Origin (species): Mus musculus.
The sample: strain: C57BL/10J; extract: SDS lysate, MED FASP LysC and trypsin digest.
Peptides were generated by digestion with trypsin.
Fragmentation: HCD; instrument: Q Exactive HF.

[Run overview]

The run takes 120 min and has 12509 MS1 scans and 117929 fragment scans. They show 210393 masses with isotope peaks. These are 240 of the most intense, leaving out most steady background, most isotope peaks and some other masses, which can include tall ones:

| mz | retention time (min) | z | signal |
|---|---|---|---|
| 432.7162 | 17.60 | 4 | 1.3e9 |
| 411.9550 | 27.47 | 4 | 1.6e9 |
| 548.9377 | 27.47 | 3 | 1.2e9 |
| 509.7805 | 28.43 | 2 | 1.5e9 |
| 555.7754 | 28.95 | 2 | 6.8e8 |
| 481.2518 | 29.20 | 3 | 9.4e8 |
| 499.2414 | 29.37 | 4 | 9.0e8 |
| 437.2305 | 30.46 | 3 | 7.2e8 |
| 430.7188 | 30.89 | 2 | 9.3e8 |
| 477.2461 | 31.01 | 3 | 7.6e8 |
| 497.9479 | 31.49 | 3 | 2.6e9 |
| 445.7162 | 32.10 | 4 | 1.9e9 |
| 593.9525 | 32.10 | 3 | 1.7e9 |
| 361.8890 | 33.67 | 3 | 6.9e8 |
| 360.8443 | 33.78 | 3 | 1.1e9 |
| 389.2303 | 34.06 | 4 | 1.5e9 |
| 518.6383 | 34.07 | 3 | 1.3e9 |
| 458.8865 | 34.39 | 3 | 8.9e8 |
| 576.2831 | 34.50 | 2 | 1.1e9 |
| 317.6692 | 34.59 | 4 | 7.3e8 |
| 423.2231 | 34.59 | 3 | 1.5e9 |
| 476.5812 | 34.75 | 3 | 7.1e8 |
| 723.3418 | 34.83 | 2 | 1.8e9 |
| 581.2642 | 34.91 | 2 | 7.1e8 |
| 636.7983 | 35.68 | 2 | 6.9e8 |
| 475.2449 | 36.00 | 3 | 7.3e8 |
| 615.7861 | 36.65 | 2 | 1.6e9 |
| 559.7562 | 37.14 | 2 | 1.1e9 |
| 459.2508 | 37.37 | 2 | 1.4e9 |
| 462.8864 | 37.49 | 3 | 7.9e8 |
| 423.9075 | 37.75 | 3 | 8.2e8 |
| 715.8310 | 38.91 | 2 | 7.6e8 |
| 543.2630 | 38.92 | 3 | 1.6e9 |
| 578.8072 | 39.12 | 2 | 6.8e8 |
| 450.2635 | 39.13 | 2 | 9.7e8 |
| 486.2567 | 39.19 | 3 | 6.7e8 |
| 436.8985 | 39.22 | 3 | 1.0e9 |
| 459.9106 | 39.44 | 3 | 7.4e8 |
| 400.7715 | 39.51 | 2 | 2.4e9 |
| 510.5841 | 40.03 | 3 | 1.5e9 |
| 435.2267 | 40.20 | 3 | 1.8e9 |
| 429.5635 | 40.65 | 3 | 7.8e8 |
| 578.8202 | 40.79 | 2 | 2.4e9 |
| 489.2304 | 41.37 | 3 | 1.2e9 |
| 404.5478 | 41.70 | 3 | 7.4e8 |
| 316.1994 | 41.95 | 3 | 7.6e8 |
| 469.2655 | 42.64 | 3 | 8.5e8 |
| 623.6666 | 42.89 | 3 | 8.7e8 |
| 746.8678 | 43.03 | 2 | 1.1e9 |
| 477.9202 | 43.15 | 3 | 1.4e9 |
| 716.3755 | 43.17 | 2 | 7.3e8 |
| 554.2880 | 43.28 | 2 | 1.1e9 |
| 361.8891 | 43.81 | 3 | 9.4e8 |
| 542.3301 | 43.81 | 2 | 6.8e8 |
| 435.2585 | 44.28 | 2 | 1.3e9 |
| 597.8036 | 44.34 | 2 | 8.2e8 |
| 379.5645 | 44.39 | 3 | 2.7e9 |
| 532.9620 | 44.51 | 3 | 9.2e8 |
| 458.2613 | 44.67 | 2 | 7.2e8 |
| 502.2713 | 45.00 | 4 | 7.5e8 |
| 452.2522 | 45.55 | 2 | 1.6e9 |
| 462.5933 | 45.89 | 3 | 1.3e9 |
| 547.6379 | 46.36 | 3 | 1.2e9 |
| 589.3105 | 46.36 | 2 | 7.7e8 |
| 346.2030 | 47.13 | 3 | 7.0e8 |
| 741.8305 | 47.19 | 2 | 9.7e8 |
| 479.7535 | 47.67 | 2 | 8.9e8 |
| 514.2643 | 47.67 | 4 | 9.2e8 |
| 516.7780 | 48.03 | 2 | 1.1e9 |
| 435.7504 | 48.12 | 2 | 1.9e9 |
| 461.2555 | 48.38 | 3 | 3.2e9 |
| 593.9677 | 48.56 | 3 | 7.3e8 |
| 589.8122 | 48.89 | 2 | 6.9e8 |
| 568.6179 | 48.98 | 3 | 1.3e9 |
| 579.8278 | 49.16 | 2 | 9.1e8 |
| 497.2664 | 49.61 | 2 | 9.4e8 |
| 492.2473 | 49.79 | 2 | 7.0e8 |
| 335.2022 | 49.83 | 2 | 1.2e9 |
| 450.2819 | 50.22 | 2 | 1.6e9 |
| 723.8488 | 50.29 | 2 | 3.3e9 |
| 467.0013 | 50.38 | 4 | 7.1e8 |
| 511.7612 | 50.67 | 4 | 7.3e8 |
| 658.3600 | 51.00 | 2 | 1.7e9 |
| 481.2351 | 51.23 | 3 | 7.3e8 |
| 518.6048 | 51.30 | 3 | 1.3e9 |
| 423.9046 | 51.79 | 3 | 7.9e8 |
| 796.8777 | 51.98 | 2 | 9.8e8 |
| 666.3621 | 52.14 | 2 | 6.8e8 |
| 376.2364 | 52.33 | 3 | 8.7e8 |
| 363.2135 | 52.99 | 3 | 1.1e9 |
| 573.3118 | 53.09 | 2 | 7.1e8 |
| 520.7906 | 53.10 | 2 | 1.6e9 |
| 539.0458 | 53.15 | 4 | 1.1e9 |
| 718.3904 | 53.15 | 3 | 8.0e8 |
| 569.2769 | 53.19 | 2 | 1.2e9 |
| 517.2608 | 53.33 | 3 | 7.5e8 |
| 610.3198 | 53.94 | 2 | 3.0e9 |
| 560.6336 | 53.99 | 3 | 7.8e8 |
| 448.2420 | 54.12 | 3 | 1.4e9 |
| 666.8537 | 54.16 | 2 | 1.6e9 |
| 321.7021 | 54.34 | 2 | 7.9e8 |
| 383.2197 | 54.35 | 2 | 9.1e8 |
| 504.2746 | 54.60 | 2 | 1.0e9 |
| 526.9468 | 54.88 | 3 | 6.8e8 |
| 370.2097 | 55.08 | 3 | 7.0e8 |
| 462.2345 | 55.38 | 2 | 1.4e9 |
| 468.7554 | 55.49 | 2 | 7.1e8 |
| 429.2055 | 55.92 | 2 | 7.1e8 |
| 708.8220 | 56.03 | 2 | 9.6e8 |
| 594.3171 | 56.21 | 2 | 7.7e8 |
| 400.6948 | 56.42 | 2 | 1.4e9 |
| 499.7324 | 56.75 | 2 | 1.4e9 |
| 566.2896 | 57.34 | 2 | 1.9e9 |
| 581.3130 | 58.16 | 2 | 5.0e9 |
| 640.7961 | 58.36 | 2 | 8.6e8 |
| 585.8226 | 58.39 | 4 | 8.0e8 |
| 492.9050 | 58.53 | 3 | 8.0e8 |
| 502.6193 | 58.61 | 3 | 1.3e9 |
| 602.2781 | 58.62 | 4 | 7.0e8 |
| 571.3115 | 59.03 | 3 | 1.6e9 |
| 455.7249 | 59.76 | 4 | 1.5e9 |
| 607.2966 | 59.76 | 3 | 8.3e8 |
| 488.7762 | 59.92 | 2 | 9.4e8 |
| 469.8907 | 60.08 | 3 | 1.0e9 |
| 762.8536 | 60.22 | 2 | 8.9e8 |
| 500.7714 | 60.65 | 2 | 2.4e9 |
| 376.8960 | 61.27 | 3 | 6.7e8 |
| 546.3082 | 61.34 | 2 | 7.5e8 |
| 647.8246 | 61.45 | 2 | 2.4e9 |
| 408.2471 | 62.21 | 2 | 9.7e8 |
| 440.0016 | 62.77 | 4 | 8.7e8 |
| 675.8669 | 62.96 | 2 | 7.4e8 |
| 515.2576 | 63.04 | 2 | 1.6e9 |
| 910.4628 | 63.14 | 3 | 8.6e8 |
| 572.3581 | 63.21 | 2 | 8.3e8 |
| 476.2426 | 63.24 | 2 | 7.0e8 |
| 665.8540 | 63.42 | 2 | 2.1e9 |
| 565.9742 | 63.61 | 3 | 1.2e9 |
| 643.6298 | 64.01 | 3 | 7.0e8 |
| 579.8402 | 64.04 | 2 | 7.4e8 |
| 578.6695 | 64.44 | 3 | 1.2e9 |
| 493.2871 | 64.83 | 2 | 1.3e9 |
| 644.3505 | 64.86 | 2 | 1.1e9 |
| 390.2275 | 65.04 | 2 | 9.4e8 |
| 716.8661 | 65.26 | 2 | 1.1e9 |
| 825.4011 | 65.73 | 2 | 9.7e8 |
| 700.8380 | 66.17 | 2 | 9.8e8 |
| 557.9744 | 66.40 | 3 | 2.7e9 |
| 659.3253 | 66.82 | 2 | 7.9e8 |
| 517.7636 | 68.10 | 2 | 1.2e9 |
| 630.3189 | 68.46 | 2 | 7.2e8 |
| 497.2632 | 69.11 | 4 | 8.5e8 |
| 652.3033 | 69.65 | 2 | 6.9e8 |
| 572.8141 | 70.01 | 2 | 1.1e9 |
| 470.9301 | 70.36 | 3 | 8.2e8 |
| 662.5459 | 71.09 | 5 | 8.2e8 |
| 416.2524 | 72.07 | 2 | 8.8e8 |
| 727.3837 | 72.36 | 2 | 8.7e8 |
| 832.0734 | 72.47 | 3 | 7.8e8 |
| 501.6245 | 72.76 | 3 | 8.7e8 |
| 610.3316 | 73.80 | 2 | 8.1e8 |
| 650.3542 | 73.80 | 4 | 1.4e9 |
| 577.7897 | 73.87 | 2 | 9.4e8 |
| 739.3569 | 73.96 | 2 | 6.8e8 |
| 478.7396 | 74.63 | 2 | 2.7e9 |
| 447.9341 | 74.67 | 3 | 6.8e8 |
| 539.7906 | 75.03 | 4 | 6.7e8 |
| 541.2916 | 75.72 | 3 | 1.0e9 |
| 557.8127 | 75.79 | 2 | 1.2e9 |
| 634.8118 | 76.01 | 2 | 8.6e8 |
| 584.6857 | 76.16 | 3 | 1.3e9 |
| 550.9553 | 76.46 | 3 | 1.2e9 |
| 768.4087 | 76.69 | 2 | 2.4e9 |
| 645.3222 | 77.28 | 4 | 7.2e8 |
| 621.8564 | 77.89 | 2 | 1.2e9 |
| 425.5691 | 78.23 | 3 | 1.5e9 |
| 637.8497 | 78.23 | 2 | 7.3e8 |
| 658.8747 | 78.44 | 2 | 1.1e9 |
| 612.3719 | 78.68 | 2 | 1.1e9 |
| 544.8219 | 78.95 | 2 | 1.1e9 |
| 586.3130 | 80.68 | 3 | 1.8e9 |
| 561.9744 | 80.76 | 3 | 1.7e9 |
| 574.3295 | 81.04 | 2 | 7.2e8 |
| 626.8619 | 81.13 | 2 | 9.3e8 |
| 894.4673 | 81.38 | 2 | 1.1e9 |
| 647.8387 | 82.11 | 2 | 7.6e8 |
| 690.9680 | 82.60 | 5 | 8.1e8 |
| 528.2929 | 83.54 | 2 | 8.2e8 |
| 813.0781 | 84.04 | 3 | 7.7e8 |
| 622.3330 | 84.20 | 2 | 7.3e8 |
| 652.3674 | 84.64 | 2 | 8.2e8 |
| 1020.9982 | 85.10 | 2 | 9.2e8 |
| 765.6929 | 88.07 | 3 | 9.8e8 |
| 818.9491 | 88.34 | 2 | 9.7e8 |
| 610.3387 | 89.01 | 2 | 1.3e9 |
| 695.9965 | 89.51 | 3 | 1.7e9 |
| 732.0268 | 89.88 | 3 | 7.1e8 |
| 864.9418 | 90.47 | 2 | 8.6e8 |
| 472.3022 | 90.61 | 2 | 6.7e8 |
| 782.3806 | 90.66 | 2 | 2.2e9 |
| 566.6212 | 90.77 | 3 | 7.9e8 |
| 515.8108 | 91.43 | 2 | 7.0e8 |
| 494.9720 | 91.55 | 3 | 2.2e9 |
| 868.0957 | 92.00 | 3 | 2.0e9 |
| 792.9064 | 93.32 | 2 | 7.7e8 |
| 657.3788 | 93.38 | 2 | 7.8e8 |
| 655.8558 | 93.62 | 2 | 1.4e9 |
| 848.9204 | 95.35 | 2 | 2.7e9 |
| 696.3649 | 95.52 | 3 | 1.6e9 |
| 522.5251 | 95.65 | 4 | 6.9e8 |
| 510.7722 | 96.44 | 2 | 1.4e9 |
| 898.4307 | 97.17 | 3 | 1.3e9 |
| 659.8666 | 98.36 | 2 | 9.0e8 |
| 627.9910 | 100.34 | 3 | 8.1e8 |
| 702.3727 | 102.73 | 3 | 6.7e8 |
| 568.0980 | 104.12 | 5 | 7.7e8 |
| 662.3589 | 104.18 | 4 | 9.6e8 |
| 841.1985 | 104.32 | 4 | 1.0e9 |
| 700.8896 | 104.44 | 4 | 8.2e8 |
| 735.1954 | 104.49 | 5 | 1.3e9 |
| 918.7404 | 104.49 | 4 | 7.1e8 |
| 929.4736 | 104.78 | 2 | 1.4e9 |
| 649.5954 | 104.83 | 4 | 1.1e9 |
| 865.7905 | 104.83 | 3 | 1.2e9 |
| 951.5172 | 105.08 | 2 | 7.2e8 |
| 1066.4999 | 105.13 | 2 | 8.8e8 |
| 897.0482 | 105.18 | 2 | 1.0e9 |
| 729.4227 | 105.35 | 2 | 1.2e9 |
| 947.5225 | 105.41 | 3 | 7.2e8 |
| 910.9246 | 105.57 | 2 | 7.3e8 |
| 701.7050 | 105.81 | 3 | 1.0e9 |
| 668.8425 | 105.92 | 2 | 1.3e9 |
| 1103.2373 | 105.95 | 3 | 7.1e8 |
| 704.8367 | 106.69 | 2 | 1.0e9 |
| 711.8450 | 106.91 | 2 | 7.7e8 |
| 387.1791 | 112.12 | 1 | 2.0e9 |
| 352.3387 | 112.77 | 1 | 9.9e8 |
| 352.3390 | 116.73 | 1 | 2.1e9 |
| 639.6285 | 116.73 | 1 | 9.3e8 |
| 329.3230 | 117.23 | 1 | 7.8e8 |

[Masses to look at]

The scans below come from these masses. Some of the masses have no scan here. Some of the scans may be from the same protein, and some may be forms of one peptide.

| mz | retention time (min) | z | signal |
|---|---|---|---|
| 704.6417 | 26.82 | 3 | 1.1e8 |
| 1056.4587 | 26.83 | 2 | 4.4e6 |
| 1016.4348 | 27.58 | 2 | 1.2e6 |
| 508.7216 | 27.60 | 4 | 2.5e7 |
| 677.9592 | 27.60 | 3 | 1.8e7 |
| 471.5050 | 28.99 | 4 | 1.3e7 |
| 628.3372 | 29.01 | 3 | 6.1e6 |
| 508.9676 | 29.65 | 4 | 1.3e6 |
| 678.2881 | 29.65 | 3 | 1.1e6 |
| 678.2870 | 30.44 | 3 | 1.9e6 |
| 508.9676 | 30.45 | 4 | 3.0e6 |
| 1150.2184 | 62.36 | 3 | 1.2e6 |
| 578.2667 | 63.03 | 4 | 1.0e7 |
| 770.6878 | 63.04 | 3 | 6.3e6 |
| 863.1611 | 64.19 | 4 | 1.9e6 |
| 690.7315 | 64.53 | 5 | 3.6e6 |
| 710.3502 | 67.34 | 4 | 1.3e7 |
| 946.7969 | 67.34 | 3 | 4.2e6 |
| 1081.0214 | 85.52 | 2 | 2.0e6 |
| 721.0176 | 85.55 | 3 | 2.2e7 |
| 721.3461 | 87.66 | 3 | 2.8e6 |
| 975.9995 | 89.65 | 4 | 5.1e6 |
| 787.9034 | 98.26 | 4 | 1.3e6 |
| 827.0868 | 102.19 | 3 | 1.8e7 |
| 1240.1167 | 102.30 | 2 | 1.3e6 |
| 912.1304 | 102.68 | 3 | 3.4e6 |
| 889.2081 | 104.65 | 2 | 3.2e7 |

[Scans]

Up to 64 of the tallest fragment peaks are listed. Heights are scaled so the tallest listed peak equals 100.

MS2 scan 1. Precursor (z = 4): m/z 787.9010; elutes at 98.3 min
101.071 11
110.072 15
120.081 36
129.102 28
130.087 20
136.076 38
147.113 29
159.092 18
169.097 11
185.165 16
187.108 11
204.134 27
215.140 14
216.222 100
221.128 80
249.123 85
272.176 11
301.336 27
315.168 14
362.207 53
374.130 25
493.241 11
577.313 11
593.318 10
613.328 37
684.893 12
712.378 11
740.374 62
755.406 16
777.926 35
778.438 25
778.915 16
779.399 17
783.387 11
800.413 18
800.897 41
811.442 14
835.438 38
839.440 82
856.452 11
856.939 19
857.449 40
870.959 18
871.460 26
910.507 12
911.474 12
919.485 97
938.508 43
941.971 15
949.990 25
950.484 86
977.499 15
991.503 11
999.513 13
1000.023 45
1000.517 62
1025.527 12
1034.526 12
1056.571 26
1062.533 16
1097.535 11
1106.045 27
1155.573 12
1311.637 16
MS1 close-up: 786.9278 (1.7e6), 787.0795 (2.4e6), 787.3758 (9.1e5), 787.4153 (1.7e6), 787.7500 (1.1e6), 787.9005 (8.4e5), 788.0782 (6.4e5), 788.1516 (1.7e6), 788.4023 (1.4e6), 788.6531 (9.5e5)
Match: VRASYYVVSGNDPAN[Deamidated]GEPSRAVLDALLEGK
Match probability: 0.90
From: Microtubule-associated protein 1A (Map1a, Q9QYR6)
Peak annotations:
y1	147.113
y2	204.134
y13++	684.893
y15++	777.926
y16++	835.438
y17++	870.959
y18++	919.485
y18+++	613.328
y21++	1062.533
y22++	1106.045
y23++	1155.573
b5	577.313
b6	740.374
b7	839.440
b8	938.508
b9	1025.527
b12	1311.637
y1-H2O	129.102
y1-NH3	130.087
y2-NH3	187.108
y3-H2O	315.168
y22-NH3++	1097.535
b2-NH3++	120.081
a6	712.378
a7	811.442
a8	910.507
prec-H2O++++	783.387
internal-YVV	362.207
internal-SGND	374.130
imm Y	136.076
y17++ 13C	871.460

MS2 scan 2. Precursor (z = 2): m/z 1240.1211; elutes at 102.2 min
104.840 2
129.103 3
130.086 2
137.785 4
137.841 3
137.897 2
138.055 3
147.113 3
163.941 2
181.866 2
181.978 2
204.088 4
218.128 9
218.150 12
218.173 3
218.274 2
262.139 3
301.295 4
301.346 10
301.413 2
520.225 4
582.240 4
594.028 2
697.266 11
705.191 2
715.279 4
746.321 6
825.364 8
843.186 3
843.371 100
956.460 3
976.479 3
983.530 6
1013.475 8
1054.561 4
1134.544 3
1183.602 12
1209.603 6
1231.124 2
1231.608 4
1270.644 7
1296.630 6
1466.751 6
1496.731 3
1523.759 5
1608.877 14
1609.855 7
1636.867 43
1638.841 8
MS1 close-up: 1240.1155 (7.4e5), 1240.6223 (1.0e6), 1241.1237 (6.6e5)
Match: GLEVERWLAESPVGLPPEEEDK
Match probability: 0.99
From: Microtubule-associated protein 1A (Map1a, Q9QYR6)
Peak annotations:
y1	147.113
y2	262.139
y4	520.225
y6	746.321
y7	843.371
y8	956.460
y9	1013.475
y11	1209.603
y12	1296.630
y14	1496.731
y17++	976.479
b8	983.530
b9	1054.561
b10	1183.602
b11	1270.644
b13	1466.751
b14	1523.759
b15	1636.867
y1-H2O	129.103
y1-NH3	130.086
y7-H2O	825.364
a15	1608.877
prec-H2O++	1231.124
prec-NH3++	1231.608
internal-PPEEE	582.240
internal-PPEEED	697.266

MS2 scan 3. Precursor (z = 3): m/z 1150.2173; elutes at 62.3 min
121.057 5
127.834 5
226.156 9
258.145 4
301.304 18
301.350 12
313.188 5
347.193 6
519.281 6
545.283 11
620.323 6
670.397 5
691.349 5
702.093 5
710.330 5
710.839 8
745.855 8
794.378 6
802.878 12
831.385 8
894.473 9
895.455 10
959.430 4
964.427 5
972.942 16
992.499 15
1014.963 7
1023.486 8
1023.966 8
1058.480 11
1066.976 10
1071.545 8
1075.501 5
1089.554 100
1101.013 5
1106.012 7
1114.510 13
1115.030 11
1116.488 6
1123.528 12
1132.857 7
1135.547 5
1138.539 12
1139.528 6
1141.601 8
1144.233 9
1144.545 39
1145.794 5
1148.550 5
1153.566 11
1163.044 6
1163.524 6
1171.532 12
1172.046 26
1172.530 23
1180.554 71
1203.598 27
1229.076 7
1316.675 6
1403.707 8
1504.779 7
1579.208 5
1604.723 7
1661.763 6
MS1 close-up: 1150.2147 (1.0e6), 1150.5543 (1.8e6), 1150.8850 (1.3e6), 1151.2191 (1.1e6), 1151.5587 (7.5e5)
Match: KPSPFLSHSGDHEANGPGETSLNPPGFATATAEK
Match probability: 0.99
From: Microtubule-associated protein 1A (Map1a, Q9QYR6)
Peak annotations:
y3	347.193
y5	519.281
y6	620.323
y7	691.349
y9	895.455
y10	992.499
y11	1089.554
y11++	545.283
y12	1203.598
y13	1316.675
y14	1403.707
y15	1504.779
y23++	1148.550
b2	226.156
b3	313.188
b6	670.397
b8	894.473
b11	1153.566
b13++	710.330
b14++	745.855
b15	1604.723
b15++	802.878
b16	1661.763
b16++	831.385
b19++	972.942
b20++	1023.486
b21++	1066.976
b22++	1123.528
b23++	1180.554
b24++	1229.076
y2-H2O	258.145
y11-H2O	1071.545
y23-H2O++	1139.528
b11-H2O	1135.547
b15-NH3++	794.378
b19-NH3++	964.427
b20-NH3++	1014.963
b21-NH3++	1058.480
b22-H2O++	1114.510
b22-NH3++	1115.030
b23-H2O++	1171.532
b23-NH3++	1172.046
prec-H2O+++	1144.233
prec-NH3+++	1144.545

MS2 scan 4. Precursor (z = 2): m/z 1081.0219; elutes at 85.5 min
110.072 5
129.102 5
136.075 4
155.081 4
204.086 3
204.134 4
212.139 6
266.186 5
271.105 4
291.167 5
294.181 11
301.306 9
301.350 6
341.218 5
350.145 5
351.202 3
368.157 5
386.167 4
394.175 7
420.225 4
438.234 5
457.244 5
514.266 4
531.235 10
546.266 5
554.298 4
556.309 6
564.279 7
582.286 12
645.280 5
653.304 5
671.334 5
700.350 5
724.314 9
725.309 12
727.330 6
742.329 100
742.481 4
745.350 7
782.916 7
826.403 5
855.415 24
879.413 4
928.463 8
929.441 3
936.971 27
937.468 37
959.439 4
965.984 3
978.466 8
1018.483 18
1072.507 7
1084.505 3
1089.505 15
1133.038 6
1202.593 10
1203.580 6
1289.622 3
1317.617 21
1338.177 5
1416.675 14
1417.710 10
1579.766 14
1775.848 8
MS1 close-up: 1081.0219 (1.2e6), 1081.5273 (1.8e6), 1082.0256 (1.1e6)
Match: GSSGPPVYVDLAYIPNHCSGK
Match probability: 0.99
From: Microtubule-associated protein 1A (Map1a, Q9QYR6)
Peak annotations:
y2	204.134
y3	291.167
y4	394.175
y5	531.235
y6	645.280
y7	742.329
y8	855.415
y9	1018.483
y10	1089.505
y11	1202.593
y12	1317.617
y13	1416.675
y14	1579.766
y16	1775.848
y17++	936.971
b5	386.167
b7	582.286
b8	745.350
b10	959.439
y1-H2O	129.102
y7-H2O	724.314
y7-NH3	725.309
y13-NH3++	700.350
y17-NH3++	928.463
b4-H2O	271.105
b5-H2O	368.157
b7-H2O	564.279
b8-H2O	727.330
b9-H2O	826.403
prec-NH3++	1072.507
internal-GP	155.081
internal-PPV	294.181
internal-GPPV	351.202
internal-PPVY	457.244
internal-PPVYV	556.309
internal-PPVYVD	671.334
imm H	110.072
imm Y	136.075
y17++ 13C	937.468

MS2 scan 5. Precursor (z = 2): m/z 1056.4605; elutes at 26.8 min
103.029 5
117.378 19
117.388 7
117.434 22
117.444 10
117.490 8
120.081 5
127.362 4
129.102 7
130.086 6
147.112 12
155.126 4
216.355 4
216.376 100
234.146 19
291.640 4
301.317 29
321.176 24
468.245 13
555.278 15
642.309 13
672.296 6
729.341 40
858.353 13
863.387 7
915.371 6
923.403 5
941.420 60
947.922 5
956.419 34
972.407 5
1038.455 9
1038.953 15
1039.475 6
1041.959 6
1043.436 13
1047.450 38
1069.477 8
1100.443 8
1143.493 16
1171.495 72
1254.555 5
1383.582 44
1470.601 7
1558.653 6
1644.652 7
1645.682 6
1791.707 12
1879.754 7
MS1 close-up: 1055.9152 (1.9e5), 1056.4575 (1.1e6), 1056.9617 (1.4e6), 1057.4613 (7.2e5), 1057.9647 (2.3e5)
Match: AEGEREGEGGAGAPDSSSFSSK
Match probability: 0.99
From: Microtubule-associated protein 1A (Map1a, Q9QYR6)
Peak annotations:
y1	147.112
y2	234.146
y3	321.176
y4	468.245
y5	555.278
y6	642.309
y7	729.341
y9	941.420
y11	1069.477
y14	1254.555
y18++	863.387
y20++	956.419
b6	672.296
b8	858.353
b9	915.371
b10	972.407
b11	1043.436
b12	1100.443
b13	1171.495
b15	1383.582
b16	1470.601
b18	1644.652
y1-H2O	129.102
y1-NH3	130.086
y9-H2O	923.403
a13	1143.493
prec-H2O++	1047.450
imm F	120.081

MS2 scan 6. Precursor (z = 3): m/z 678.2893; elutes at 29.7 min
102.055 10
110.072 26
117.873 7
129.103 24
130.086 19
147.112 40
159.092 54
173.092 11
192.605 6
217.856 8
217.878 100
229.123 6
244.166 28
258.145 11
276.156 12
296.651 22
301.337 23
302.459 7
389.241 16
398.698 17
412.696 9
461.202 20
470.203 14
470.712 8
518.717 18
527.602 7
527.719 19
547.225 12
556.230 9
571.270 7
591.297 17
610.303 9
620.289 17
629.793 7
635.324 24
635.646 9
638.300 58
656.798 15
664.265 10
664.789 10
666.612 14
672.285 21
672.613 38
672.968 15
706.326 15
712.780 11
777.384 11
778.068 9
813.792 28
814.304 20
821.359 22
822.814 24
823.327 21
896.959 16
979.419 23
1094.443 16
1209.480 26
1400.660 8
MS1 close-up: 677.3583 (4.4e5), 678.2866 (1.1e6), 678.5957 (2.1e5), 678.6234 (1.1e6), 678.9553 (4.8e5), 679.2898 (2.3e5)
Match: EAGRSHWDDGTN[Deamidated]DSDLEK
Match probability: 0.99
From: Microtubule-associated protein 1A (Map1a, Q9QYR6)
Peak annotations:
y1	147.112
y2	276.156
y3	389.241
y5	591.297
y6	706.326
y7	821.359
y9	979.419
y10	1094.443
y11	1209.480
b6	638.300
b7++	412.696
b8++	470.203
b9++	527.719
b10++	556.230
b12++	664.265
b15++	822.814
y1-H2O	129.103
y1-NH3	130.086
y2-H2O	258.145
b6-H2O	620.289
b8-H2O++	461.202
b9-H2O++	518.717
b10-H2O++	547.225
b13-H2O++	712.780
b15-H2O++	813.792
b15-NH3++	814.304
a1	102.055
a2	173.092
a6	610.303
prec-H2O+++	672.285
prec-NH3+++	672.613
imm H	110.072
imm W	159.092

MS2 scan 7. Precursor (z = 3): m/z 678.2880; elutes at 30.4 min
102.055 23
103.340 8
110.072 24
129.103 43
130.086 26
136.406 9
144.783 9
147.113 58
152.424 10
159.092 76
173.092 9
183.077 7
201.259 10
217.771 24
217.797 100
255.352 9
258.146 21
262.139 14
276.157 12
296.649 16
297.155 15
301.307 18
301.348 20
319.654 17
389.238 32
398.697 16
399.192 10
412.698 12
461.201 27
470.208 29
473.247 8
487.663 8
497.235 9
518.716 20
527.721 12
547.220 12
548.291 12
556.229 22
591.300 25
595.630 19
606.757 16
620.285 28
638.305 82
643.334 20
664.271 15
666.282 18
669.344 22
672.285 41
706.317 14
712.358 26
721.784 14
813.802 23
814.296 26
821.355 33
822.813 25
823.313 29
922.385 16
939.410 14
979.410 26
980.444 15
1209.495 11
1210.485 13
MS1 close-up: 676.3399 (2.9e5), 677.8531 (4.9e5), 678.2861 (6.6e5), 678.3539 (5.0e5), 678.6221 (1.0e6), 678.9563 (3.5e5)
Same precursor as scan 6. Recurring here: that scan's y1, y2, y3, y5, y6, y7, y9 and y11.
Match: EAGRSHWDDGTN[Deamidated]DSDLEK
Match probability: 0.99
From: Microtubule-associated protein 1A (Map1a, Q9QYR6)
Peak annotations:
y1	147.113
y2	276.157
y3	389.238
y5	591.300
y6	706.317
y7	821.355
y9	979.410
y11	1209.495
b6	638.305
b6++	319.654
b7++	412.698
b8	939.410
b8++	470.208
b9++	527.721
b10++	556.229
b11++	606.757
b12++	664.271
b13++	721.784
b15++	822.813
y1-H2O	129.103
y1-NH3	130.086
y2-H2O	258.146
b2-H2O	183.077
b6-H2O	620.285
b8-H2O++	461.201
b9-H2O++	518.716
b10-H2O++	547.220
b15-H2O++	813.802
b15-NH3++	814.296
a1	102.055
a2	173.092
prec-H2O+++	672.285
imm H	110.072
imm W	159.092
b15++ 13C	823.313

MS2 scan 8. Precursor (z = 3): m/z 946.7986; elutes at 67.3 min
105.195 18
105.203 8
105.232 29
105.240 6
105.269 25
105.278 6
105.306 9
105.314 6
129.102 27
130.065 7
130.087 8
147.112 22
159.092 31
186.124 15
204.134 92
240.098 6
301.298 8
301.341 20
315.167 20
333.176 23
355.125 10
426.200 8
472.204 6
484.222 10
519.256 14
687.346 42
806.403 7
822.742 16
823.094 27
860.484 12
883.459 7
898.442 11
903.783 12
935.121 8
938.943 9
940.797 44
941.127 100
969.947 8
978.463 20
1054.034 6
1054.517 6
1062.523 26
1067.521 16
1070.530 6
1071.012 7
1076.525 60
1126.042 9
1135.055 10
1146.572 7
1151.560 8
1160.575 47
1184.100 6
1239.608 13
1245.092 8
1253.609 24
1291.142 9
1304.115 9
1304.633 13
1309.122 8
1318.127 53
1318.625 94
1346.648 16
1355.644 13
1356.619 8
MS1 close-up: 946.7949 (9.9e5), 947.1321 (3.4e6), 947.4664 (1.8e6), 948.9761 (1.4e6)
Match: EQDVVQGWRETSPTRGEPVPAWEGK
Match probability: 0.90
From: Microtubule-associated protein 1A (Map1a, Q9QYR6)
Peak annotations:
y1	147.112
y2	204.134
y3	333.176
y4	519.256
y6	687.346
y8	883.459
y15++	806.403
y19++	1070.530
y21++	1184.100
y23++	1291.142
y24+++	903.783
b4	472.204
b17++	978.463
b19++	1076.525
b21++	1160.575
b22++	1253.609
b23++	1318.127
b24++	1346.648
y1-H2O	129.102
y1-NH3	130.087
y2-H2O	186.124
y3-H2O	315.167
y20-NH3++	1126.042
b2-H2O	240.098
b3-H2O	355.125
b17-NH3++	969.947
b19-H2O++	1067.521
b21-H2O++	1151.560
b22-NH3++	1245.092
b23-H2O++	1309.122
prec-H2O+++	940.797
prec-NH3+++	941.127
internal-PAWE	484.222
imm W	159.092
b23++ 13C	1318.625

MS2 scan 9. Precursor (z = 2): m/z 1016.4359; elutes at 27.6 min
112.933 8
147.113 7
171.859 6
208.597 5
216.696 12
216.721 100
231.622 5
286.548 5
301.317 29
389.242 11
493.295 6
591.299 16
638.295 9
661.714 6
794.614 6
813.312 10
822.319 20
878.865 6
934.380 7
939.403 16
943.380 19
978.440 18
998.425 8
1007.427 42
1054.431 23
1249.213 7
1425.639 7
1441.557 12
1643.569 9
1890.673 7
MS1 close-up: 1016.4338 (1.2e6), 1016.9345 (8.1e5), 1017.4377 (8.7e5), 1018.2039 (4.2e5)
Against scan 7, the neutral mass is about 0.98 Da lighter. Shared peaks include that scan's b6, b8, y1, y3 and y5. Moved by the same mass, divided by the ion's charge: scan 7's b15++ to 822.319, y9 to 978.440.
Match: EAGRSHWDDGTNDSDLEK
Match probability: 0.90
From: Microtubule-associated protein 1A (Map1a, Q9QYR6)
Peak annotations:
y1	147.113
y3	389.242
y5	591.299
y9	978.440
b6	638.295
b8	939.403
b9	1054.431
b13	1441.557
b15++	822.319
b16++	878.865
b17++	943.380
b15-H2O++	813.312
b17-H2O++	934.380
prec-H2O++	1007.427

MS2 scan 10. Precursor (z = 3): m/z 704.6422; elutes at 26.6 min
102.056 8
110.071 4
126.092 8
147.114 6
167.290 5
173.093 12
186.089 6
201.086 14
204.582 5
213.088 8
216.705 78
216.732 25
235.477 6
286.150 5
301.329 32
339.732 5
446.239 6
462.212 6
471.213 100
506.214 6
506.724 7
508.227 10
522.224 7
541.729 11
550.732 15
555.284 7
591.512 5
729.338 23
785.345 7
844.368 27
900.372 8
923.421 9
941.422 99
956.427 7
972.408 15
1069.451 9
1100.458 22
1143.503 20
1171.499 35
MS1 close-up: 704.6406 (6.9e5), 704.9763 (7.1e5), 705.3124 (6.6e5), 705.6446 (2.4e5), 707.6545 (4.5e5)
The same neutral mass as scan 5, in a different charge state and at about the same time. Shared peaks include that scan's b10, b12, b13, y1, y5, y7, y9 and y20++.
Match: AEGEREGEGGAGAPDSSSFSSK
Match probability: 0.90
From: Microtubule-associated protein 1A (Map1a, Q9QYR6)
Peak annotations:
y1	147.114
y5	555.284
y7	729.338
y8	844.368
y9	941.422
y9++	471.213
y10++	506.724
y17++	785.345
y20++	956.427
b2	201.086
b10	972.408
b11++	522.224
b12	1100.458
b12++	550.732
b13	1171.499
y9-H2O	923.421
y9-H2O++	462.212
b12-H2O++	541.729
a2	173.093
a13	1143.503
internal-GGA	186.089
internal-PD	213.088
internal-ER	286.150
imm E	102.056

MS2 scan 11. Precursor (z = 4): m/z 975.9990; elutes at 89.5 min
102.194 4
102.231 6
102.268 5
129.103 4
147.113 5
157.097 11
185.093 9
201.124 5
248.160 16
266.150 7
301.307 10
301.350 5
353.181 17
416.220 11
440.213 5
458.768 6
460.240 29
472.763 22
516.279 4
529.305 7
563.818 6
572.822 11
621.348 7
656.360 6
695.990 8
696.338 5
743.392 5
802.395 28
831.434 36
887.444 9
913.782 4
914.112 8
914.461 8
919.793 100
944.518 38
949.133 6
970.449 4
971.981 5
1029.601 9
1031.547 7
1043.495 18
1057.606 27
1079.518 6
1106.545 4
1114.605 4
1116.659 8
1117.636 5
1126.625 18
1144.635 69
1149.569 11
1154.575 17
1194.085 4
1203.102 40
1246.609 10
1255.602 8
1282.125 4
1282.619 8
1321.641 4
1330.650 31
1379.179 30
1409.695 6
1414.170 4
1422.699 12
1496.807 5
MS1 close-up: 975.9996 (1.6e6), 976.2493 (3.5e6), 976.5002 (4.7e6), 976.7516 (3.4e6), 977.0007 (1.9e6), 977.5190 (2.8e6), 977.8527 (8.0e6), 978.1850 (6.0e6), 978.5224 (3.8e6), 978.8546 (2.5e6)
Match: LTRSPFEIISPPASPPEMTGQRVPSAPGQESPVPDTK
Match probability: 0.90
From: Microtubule-associated protein 1A (Map1a, Q9QYR6)
Peak annotations:
y1	147.113
y2	248.160
y4	460.240
y6	656.360
y7	743.392
y11	1154.575
y14	1409.695
y23++	1203.102
y23+++	802.395
y24++	1246.609
y25++	1282.125
y26++	1330.650
y26+++	887.444
y27++	1379.179
y27+++	919.793
y28++	1422.699
b7	831.434
b7++	416.220
b8	944.518
b8++	472.763
b9	1057.606
b9++	529.305
b10	1144.635
b10++	572.822
b11++	621.348
b14	1496.807
y1-H2O	129.103
y14-H2O++	696.338
y23-H2O++	1194.085
y26-H2O++	1321.641
y28-NH3++	1414.170
b10-H2O	1126.625
b10-H2O++	563.818
internal-SP-CO	157.097
internal-SP	185.093
internal-IS	201.124
internal-PPA	266.150
internal-SPPA	353.181
y25++ 13C	1282.619

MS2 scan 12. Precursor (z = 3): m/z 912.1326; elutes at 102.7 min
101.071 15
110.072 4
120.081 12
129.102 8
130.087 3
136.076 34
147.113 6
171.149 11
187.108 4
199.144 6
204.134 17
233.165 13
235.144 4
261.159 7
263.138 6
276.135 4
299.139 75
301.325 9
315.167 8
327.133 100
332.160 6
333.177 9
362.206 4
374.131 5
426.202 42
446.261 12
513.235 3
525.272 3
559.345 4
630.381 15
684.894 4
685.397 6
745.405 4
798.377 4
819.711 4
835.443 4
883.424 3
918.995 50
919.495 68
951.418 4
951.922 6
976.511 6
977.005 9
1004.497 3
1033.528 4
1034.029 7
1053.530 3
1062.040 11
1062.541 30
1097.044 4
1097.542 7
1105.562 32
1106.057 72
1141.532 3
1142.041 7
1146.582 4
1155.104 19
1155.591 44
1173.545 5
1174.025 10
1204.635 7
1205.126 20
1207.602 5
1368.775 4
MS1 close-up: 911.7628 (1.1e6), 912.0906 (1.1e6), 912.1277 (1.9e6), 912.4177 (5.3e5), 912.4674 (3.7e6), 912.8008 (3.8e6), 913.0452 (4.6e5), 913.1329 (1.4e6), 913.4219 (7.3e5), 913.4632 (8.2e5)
Relative to scan 1, this peptide measures about 414.20 Da lighter. Recurring here: that scan's y1, y2 and y13++.
Match: YYVVSGNDPANGEPSRAVLDALLEGK
Match probability: 0.90
From: Microtubule-associated protein 1A (Map1a, Q9QYR6)
Peak annotations:
y1	147.113
y2	204.134
y3	333.177
y4	446.261
y5	559.345
y6	630.381
y7	745.405
y13	1368.775
y13++	684.894
y18++	918.995
y19++	976.511
y20++	1033.528
y21++	1062.040
y22++	1105.562
y24++	1204.635
b2	327.133
b3	426.202
b4	525.272
y1-H2O	129.102
y1-NH3	130.087
y2-NH3	187.108
y3-H2O	315.167
y21-NH3++	1053.530
y22-NH3++	1097.044
y23-NH3++	1146.582
a2	299.139
internal-VV-CO	171.149
internal-VV	199.144
internal-YV-CO	235.144
internal-YV	263.138
internal-YVV	362.206
internal-SGND	374.131
imm Y	136.076
y13++ 13C	685.397
y18++ 13C	919.495
y19++ 13C	977.005
y20++ 13C	1034.029
y22-NH3++ 13C	1097.542
y22++ 13C	1106.057

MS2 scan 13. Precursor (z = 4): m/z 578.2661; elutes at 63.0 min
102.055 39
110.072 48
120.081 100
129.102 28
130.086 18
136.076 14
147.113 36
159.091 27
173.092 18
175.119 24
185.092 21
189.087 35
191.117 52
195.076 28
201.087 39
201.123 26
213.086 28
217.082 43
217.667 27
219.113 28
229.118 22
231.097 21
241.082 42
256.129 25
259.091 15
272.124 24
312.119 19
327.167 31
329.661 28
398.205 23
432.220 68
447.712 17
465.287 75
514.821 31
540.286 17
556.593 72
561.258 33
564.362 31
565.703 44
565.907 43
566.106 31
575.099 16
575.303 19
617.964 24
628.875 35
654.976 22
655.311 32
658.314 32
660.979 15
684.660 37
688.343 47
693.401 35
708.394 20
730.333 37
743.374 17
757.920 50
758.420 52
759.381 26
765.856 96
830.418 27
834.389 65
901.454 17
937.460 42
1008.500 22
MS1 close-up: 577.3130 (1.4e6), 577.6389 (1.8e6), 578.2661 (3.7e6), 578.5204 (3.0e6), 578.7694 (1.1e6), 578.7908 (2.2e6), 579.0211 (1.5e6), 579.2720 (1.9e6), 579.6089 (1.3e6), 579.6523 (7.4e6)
Match: EEAEALHAWERGSWPEGAER
Match probability: 0.99
From: Microtubule-associated protein 1A (Map1a, Q9QYR6)
Peak annotations:
y1	175.119
y4	432.220
y5	561.258
y6	658.314
y6++	329.661
y12++	730.333
y13++	765.856
y14++	834.389
y14+++	556.593
y16+++	617.964
y17+++	660.979
y18+++	684.660
b2	259.091
b2-H2O	241.082
b3-H2O	312.119
a1	102.055
a2	231.097
internal-AEA	272.124
imm H	110.072
imm W	159.091

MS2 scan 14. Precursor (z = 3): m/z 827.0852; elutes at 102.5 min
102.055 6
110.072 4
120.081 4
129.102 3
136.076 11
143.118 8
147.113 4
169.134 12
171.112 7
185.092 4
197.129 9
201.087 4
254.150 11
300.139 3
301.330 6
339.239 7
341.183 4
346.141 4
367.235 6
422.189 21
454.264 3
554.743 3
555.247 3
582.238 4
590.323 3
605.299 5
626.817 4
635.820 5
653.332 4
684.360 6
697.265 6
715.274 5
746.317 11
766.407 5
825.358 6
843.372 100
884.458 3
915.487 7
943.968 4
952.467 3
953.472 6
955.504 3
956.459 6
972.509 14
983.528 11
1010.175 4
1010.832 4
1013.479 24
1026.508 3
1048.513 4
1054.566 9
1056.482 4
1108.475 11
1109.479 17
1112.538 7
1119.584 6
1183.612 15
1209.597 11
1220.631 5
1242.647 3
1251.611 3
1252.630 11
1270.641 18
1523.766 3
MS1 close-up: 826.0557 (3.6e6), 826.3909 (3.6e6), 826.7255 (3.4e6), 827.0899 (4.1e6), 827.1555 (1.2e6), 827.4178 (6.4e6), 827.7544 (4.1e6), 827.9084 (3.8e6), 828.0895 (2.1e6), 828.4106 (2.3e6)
The same neutral mass as scan 2, in a different charge state and at about the same time. Recurring here: scan 2's b11, b14, y1, y6, y7, y8, y9 and y11.
Match: GLEVERWLAESPVGLPPEEEDK
Match probability: 0.99
From: Microtubule-associated protein 1A (Map1a, Q9QYR6)
Peak annotations:
y1	147.113
y6	746.317
y7	843.372
y7++	422.189
y8	956.459
y9	1013.479
y10	1112.538
y11	1209.597
y11++	605.299
b2	171.112
b6	684.360
b8	983.528
b9	1054.566
b10	1183.612
b11	1270.641
b11++	635.820
b14	1523.766
y1-H2O	129.102
y7-H2O	825.358
b11-H2O	1252.630
b11-H2O++	626.817
a2	143.118
a11	1242.647
internal-PV-CO	169.134
internal-SP	185.092
internal-PV	197.129
internal-AE	201.087
internal-PVG	254.150
internal-SPVG	341.183
internal-PVGL	367.235
internal-PPEEE	582.238
internal-PPEEED	697.265
imm E	102.055

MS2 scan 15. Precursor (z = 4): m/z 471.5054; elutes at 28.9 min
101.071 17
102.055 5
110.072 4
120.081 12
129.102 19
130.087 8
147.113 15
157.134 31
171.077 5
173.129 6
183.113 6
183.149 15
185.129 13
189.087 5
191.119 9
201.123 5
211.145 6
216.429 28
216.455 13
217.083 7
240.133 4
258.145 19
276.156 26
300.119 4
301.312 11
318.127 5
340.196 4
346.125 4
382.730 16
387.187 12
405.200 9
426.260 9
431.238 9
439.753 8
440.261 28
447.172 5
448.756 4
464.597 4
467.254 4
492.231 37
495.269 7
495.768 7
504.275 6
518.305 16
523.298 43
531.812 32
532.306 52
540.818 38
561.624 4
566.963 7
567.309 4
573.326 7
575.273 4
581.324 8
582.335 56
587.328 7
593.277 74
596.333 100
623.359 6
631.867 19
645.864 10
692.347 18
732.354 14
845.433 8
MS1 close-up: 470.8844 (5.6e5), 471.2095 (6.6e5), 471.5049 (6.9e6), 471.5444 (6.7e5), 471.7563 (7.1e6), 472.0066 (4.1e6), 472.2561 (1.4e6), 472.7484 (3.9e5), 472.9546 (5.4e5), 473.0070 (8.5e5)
Match: ALPRPRSTPSQVTSEEK
Match probability: 0.99
From: Microtubule-associated protein 1A (Map1a, Q9QYR6)
Peak annotations:
y1	147.113
y2	276.156
y3	405.200
y4	492.231
y5	593.277
y6	692.347
y15+++	566.963
b2	185.129
b8++	440.261
b10++	532.306
b11++	596.333
b12++	645.864
b13+++	464.597
y1-H2O	129.102
y1-NH3	130.087
y2-H2O	258.145
y3-H2O	387.187
y5-H2O	575.273
b5-NH3	518.305
b10-H2O++	523.298
b11-H2O++	587.328
a2	157.134
internal-ST-H2O	171.077
internal-VT-CO	173.129
internal-VT-H2O	183.113
internal-LP-CO	183.149
internal-ST	189.087
internal-VT	201.123
internal-LP	211.145
internal-SE	217.083
internal-TSE-H2O	300.119
internal-TSE	318.127
internal-SEE	346.125
internal-TSEE	447.172
imm Q	101.071
imm E	102.055

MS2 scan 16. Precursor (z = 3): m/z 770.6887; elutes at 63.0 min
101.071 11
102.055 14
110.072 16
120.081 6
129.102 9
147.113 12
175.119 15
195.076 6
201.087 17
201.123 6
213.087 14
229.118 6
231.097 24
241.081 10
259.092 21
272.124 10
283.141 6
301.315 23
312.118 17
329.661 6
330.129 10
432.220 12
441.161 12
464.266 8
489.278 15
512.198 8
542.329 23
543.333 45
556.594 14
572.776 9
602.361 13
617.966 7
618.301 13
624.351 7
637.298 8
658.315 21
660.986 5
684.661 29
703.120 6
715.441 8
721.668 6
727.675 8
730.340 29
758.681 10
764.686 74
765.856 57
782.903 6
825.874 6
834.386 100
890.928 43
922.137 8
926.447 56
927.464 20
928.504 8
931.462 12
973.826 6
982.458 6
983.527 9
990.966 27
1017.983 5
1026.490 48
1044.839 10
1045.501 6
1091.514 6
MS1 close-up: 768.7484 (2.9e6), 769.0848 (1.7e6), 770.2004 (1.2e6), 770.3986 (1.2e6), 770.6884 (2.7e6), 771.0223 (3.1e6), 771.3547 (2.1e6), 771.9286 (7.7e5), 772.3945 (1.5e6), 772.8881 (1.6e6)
Same neutral mass as scan 13, at another charge and at about the same time. The peaks in common include scan 13's y1, y4, y6, y6++, y12++, y13++, y14++ and y18+++.
Match: EEAEALHAWERGSWPEGAER
Match probability: 0.99
From: Microtubule-associated protein 1A (Map1a, Q9QYR6)
Peak annotations:
y1	175.119
y4	432.220
y6	658.315
y6++	329.661
y10++	572.776
y11++	637.298
y12++	730.340
y13++	765.856
y14++	834.386
y15++	890.928
y16++	926.447
y17++	990.966
y18++	1026.490
y18+++	684.661
y19+++	727.675
b2	259.092
b3	330.129
y14-NH3++	825.874
y17-NH3++	982.458
b2-H2O	241.081
b3-H2O	312.118
b4-H2O	441.161
b5-H2O	512.198
a1	102.055
a2	231.097
prec-H2O+++	764.686
internal-EA	201.087
internal-AEA	272.124
imm H	110.072

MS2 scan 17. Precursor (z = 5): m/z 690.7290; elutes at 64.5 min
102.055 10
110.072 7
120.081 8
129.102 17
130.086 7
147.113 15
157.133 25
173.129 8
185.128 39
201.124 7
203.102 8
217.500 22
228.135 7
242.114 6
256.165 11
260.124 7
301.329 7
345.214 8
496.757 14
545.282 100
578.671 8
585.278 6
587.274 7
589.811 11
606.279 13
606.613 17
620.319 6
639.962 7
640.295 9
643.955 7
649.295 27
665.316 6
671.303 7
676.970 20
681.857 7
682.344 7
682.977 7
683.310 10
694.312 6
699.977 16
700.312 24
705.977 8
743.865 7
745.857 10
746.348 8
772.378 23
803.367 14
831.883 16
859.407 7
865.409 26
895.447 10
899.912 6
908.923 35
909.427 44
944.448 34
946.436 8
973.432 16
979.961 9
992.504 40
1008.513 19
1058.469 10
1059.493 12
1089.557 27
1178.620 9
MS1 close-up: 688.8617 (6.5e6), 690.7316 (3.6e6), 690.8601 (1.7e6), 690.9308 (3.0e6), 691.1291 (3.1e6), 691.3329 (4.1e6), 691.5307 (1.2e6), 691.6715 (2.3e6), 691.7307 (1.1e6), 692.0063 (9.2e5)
Against scan 3, this peptide measures about 0.98 Da heavier. Shared peaks include that scan's b14++, y6, y9, y10, y11 and y11++. Shifted by that mass, divided by the ion's charge: scan 3's b15++ to 803.367, b16++ to 831.883, b19++ to 973.432.
Match: KPSPFLSHSGDHEAN[Deamidated]GPGETSLNPPGFATATAEK
Match probability: 0.55
From: Microtubule-associated protein 1A (Map1a, Q9QYR6), if the peptide is right
Peak annotations:
y1	147.113
y6	620.319
y9	895.447
y10	992.504
y10++	496.757
y11	1089.557
y11++	545.282
b14++	745.857
b15++	803.367
b16++	831.883
b17+++	587.274
b18++	908.923
b18+++	606.279
b19++	973.432
b19+++	649.295
b20+++	682.977
y1-H2O	129.102
y1-NH3	130.086
b18-H2O++	899.912
b21-H2O++	1058.469
internal-LS-CO	173.129
internal-LS	201.124
internal-LN	228.135
imm E	102.055
imm H	110.072
imm F	120.081
b18+++ 13C	606.613
b20+++ 13C	683.310
b18++ 13C	909.427

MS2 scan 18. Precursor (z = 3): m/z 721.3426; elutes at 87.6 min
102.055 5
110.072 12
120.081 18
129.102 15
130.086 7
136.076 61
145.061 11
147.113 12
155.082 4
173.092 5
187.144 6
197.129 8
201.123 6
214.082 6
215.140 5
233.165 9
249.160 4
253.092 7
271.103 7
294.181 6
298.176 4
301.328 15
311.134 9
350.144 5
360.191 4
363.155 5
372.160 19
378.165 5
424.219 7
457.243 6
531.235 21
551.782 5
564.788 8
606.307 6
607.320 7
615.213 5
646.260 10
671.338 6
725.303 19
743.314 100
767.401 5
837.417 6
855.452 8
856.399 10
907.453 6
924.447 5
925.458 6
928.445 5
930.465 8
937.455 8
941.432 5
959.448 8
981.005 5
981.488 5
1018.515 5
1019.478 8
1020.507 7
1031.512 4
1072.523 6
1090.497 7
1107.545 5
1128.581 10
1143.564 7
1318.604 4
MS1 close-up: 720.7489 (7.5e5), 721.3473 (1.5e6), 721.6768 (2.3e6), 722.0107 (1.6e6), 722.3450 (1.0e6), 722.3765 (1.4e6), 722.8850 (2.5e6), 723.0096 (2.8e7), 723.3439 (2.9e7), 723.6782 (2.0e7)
Against scan 4, the neutral mass is about 0.98 Da heavier. Recurring here: scan 4's b10 and y5. Shifted by that mass: that scan's y6 to 646.260, y7 to 743.314, y8 to 856.399, y10 to 1090.497, y12 to 1318.604.
Match: GSSGPPVYVDLAYIPN[Deamidated]HCSGK
Match probability: 0.99
From: Microtubule-associated protein 1A (Map1a, Q9QYR6)
Peak annotations:
y1	147.113
y5	531.235
y6	646.260
y7	743.314
y7++	372.160
y8	856.399
y10	1090.497
y12	1318.604
y17++	937.455
b2	145.061
b10	959.448
b11	1072.523
b12	1143.564
y1-H2O	129.102
y1-NH3	130.086
y7-H2O	725.303
y7-H2O++	363.155
y17-H2O++	928.445
b3-H2O	214.082
b4-H2O	271.103
b10-H2O	941.432
internal-GP	155.082
internal-PV	197.129
internal-N[Deamidated]H	253.092
internal-PPV	294.181
internal-PN[Deamidated]H	350.144
internal-PVY	360.191
internal-YVD	378.165
internal-PPVY	457.243
internal-PPVYVD	671.338
imm H	110.072
imm Y	136.076

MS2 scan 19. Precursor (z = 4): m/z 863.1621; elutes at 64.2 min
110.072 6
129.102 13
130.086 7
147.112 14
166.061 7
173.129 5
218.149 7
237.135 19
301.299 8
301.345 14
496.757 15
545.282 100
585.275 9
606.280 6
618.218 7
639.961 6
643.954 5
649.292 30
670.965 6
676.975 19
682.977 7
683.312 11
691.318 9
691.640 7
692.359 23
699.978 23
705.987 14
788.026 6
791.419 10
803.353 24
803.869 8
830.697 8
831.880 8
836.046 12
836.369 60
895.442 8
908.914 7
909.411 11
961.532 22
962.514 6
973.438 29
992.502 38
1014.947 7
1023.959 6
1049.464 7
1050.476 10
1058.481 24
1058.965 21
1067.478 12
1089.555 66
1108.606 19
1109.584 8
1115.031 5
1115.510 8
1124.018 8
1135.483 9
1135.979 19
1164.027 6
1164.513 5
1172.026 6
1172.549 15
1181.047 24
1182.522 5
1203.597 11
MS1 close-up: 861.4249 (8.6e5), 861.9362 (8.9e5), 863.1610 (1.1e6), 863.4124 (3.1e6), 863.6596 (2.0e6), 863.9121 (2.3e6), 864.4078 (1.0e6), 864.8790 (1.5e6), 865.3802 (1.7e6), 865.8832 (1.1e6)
Relative to scan 3, this peptide measures about 0.99 Da heavier. The peaks in common include scan 3's y9, y10, y11, y11++ and y12. Shifted by that mass, divided by the ion's charge: scan 3's b16++ to 831.880, b19++ to 973.438, b20++ to 1023.959, b21++ to 1067.478, b22++ to 1124.018.
Match: KPSPFLSHSGDHEAN[Deamidated]GPGETSLNPPGFATATAEK
Match probability: 0.70
From: Microtubule-associated protein 1A (Map1a, Q9QYR6), if the peptide is right
Peak annotations:
y1	147.112
y9	895.442
y10	992.502
y10++	496.757
y11	1089.555
y11++	545.282
y12	1203.597
b16++	831.880
b18++	908.914
b18+++	606.280
b19++	973.438
b19+++	649.292
b20++	1023.959
b20+++	682.977
b21++	1067.478
b22++	1124.018
b23++	1181.047
y1-H2O	129.102
y1-NH3	130.086
b20-H2O++	1014.947
b21-H2O++	1058.481
b21-NH3++	1058.965
b22-NH3++	1115.510
b23-H2O++	1172.026
imm H	110.072
b20+++ 13C	683.312
b18++ 13C	909.411

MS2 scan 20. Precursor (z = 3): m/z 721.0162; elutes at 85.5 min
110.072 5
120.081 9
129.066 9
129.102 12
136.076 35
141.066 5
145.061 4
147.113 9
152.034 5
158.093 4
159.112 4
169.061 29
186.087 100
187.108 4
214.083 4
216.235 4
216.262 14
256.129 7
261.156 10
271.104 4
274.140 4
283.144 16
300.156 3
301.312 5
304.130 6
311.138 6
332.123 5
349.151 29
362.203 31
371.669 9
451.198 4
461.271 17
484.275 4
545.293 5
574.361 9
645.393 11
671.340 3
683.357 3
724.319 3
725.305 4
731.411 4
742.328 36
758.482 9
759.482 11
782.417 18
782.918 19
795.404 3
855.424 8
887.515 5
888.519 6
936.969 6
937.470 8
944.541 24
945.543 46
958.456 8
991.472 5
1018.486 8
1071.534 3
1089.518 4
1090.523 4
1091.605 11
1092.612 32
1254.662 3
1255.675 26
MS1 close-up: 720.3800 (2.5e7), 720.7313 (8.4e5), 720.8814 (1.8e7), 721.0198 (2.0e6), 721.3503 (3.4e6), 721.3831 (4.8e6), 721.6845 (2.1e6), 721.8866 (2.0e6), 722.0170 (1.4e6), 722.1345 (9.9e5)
The same neutral mass as scan 4, in a different charge state and at about the same time. Recurring here: that scan's y7, y8, y9, y10 and y17++.
Match: GSSGPPVYVDLAYIPNHCSGK
Match probability: 0.90
From: Microtubule-associated protein 1A (Map1a, Q9QYR6)
Peak annotations:
y1	147.113
y7	742.328
y7++	371.669
y8	855.424
y9	1018.486
y10	1089.518
y17++	936.969
b2	145.061
y1-H2O	129.102
y2-NH3	187.108
y3-NH3	274.140
y7-H2O	724.319
y7-NH3	725.305
b3-H2O	214.083
b4-H2O	271.104
imm H	110.072
imm Y	136.076
y17++ 13C	937.470
y10 13C	1090.523

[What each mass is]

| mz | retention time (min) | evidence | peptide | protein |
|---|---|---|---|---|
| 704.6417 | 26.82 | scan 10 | AEGEREGEGGAGAPDSSSFSSK | Map1a |
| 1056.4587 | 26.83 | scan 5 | AEGEREGEGGAGAPDSSSFSSK | Map1a |
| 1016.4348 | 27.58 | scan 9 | EAGRSHWDDGTNDSDLEK | Map1a |
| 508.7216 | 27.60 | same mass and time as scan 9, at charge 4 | EAGRSHWDDGTNDSDLEK | Map1a |
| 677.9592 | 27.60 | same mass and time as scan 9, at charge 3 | EAGRSHWDDGTNDSDLEK | Map1a |
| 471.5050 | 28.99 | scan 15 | ALPRPRSTPSQVTSEEK | Map1a |
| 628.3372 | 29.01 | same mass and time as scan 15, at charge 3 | ALPRPRSTPSQVTSEEK | Map1a |
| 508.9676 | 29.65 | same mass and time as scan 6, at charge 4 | EAGRSHWDDGTN[Deamidated]DSDLEK | Map1a |
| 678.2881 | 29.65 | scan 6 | EAGRSHWDDGTN[Deamidated]DSDLEK | Map1a |
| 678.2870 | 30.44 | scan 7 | EAGRSHWDDGTN[Deamidated]DSDLEK | Map1a |
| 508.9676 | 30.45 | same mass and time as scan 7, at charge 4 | EAGRSHWDDGTN[Deamidated]DSDLEK | Map1a |
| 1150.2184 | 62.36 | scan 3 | KPSPFLSHSGDHEANGPGETSLNPPGFATATAEK | Map1a |
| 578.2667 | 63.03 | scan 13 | EEAEALHAWERGSWPEGAER | Map1a |
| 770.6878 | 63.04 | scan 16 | EEAEALHAWERGSWPEGAER | Map1a |
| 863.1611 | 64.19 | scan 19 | KPSPFLSHSGDHEAN[Deamidated]GPGETSLNPPGFATATAEK (uncertain) | Map1a, if the peptide is right |
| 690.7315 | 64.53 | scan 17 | KPSPFLSHSGDHEAN[Deamidated]GPGETSLNPPGFATATAEK (uncertain) | Map1a, if the peptide is right |
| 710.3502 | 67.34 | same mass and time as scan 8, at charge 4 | EQDVVQGWRETSPTRGEPVPAWEGK | Map1a |
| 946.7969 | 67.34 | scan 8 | EQDVVQGWRETSPTRGEPVPAWEGK | Map1a |
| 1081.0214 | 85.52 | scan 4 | GSSGPPVYVDLAYIPNHCSGK | Map1a |
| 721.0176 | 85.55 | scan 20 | GSSGPPVYVDLAYIPNHCSGK | Map1a |
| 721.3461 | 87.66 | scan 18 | GSSGPPVYVDLAYIPN[Deamidated]HCSGK | Map1a |
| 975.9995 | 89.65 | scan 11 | LTRSPFEIISPPASPPEMTGQRVPSAPGQESPVPDTK | Map1a |
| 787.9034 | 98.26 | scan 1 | VRASYYVVSGNDPAN[Deamidated]GEPSRAVLDALLEGK | Map1a |
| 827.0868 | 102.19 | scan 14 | GLEVERWLAESPVGLPPEEEDK | Map1a |
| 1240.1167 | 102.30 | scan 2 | GLEVERWLAESPVGLPPEEEDK | Map1a |
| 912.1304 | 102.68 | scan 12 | YYVVSGNDPANGEPSRAVLDALLEGK | Map1a |
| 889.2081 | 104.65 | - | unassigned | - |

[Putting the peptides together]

- Scans 1, 2, 3, 4, 5, 6, 7, 8, 9, 10, 11, 12, 13, 14, 15, 16, 18 and 20: 11 peptides of Microtubule-associated protein 1A (Map1a, Q9QYR6). These scans cover residues 1623-1647, 1737-1795, 1883-1904, 2069-2086, 2324-2377, 2617-2633, 2658-2678 and 2688-2717 of its 2776 residues. Scans 17 and 19 may belong here too.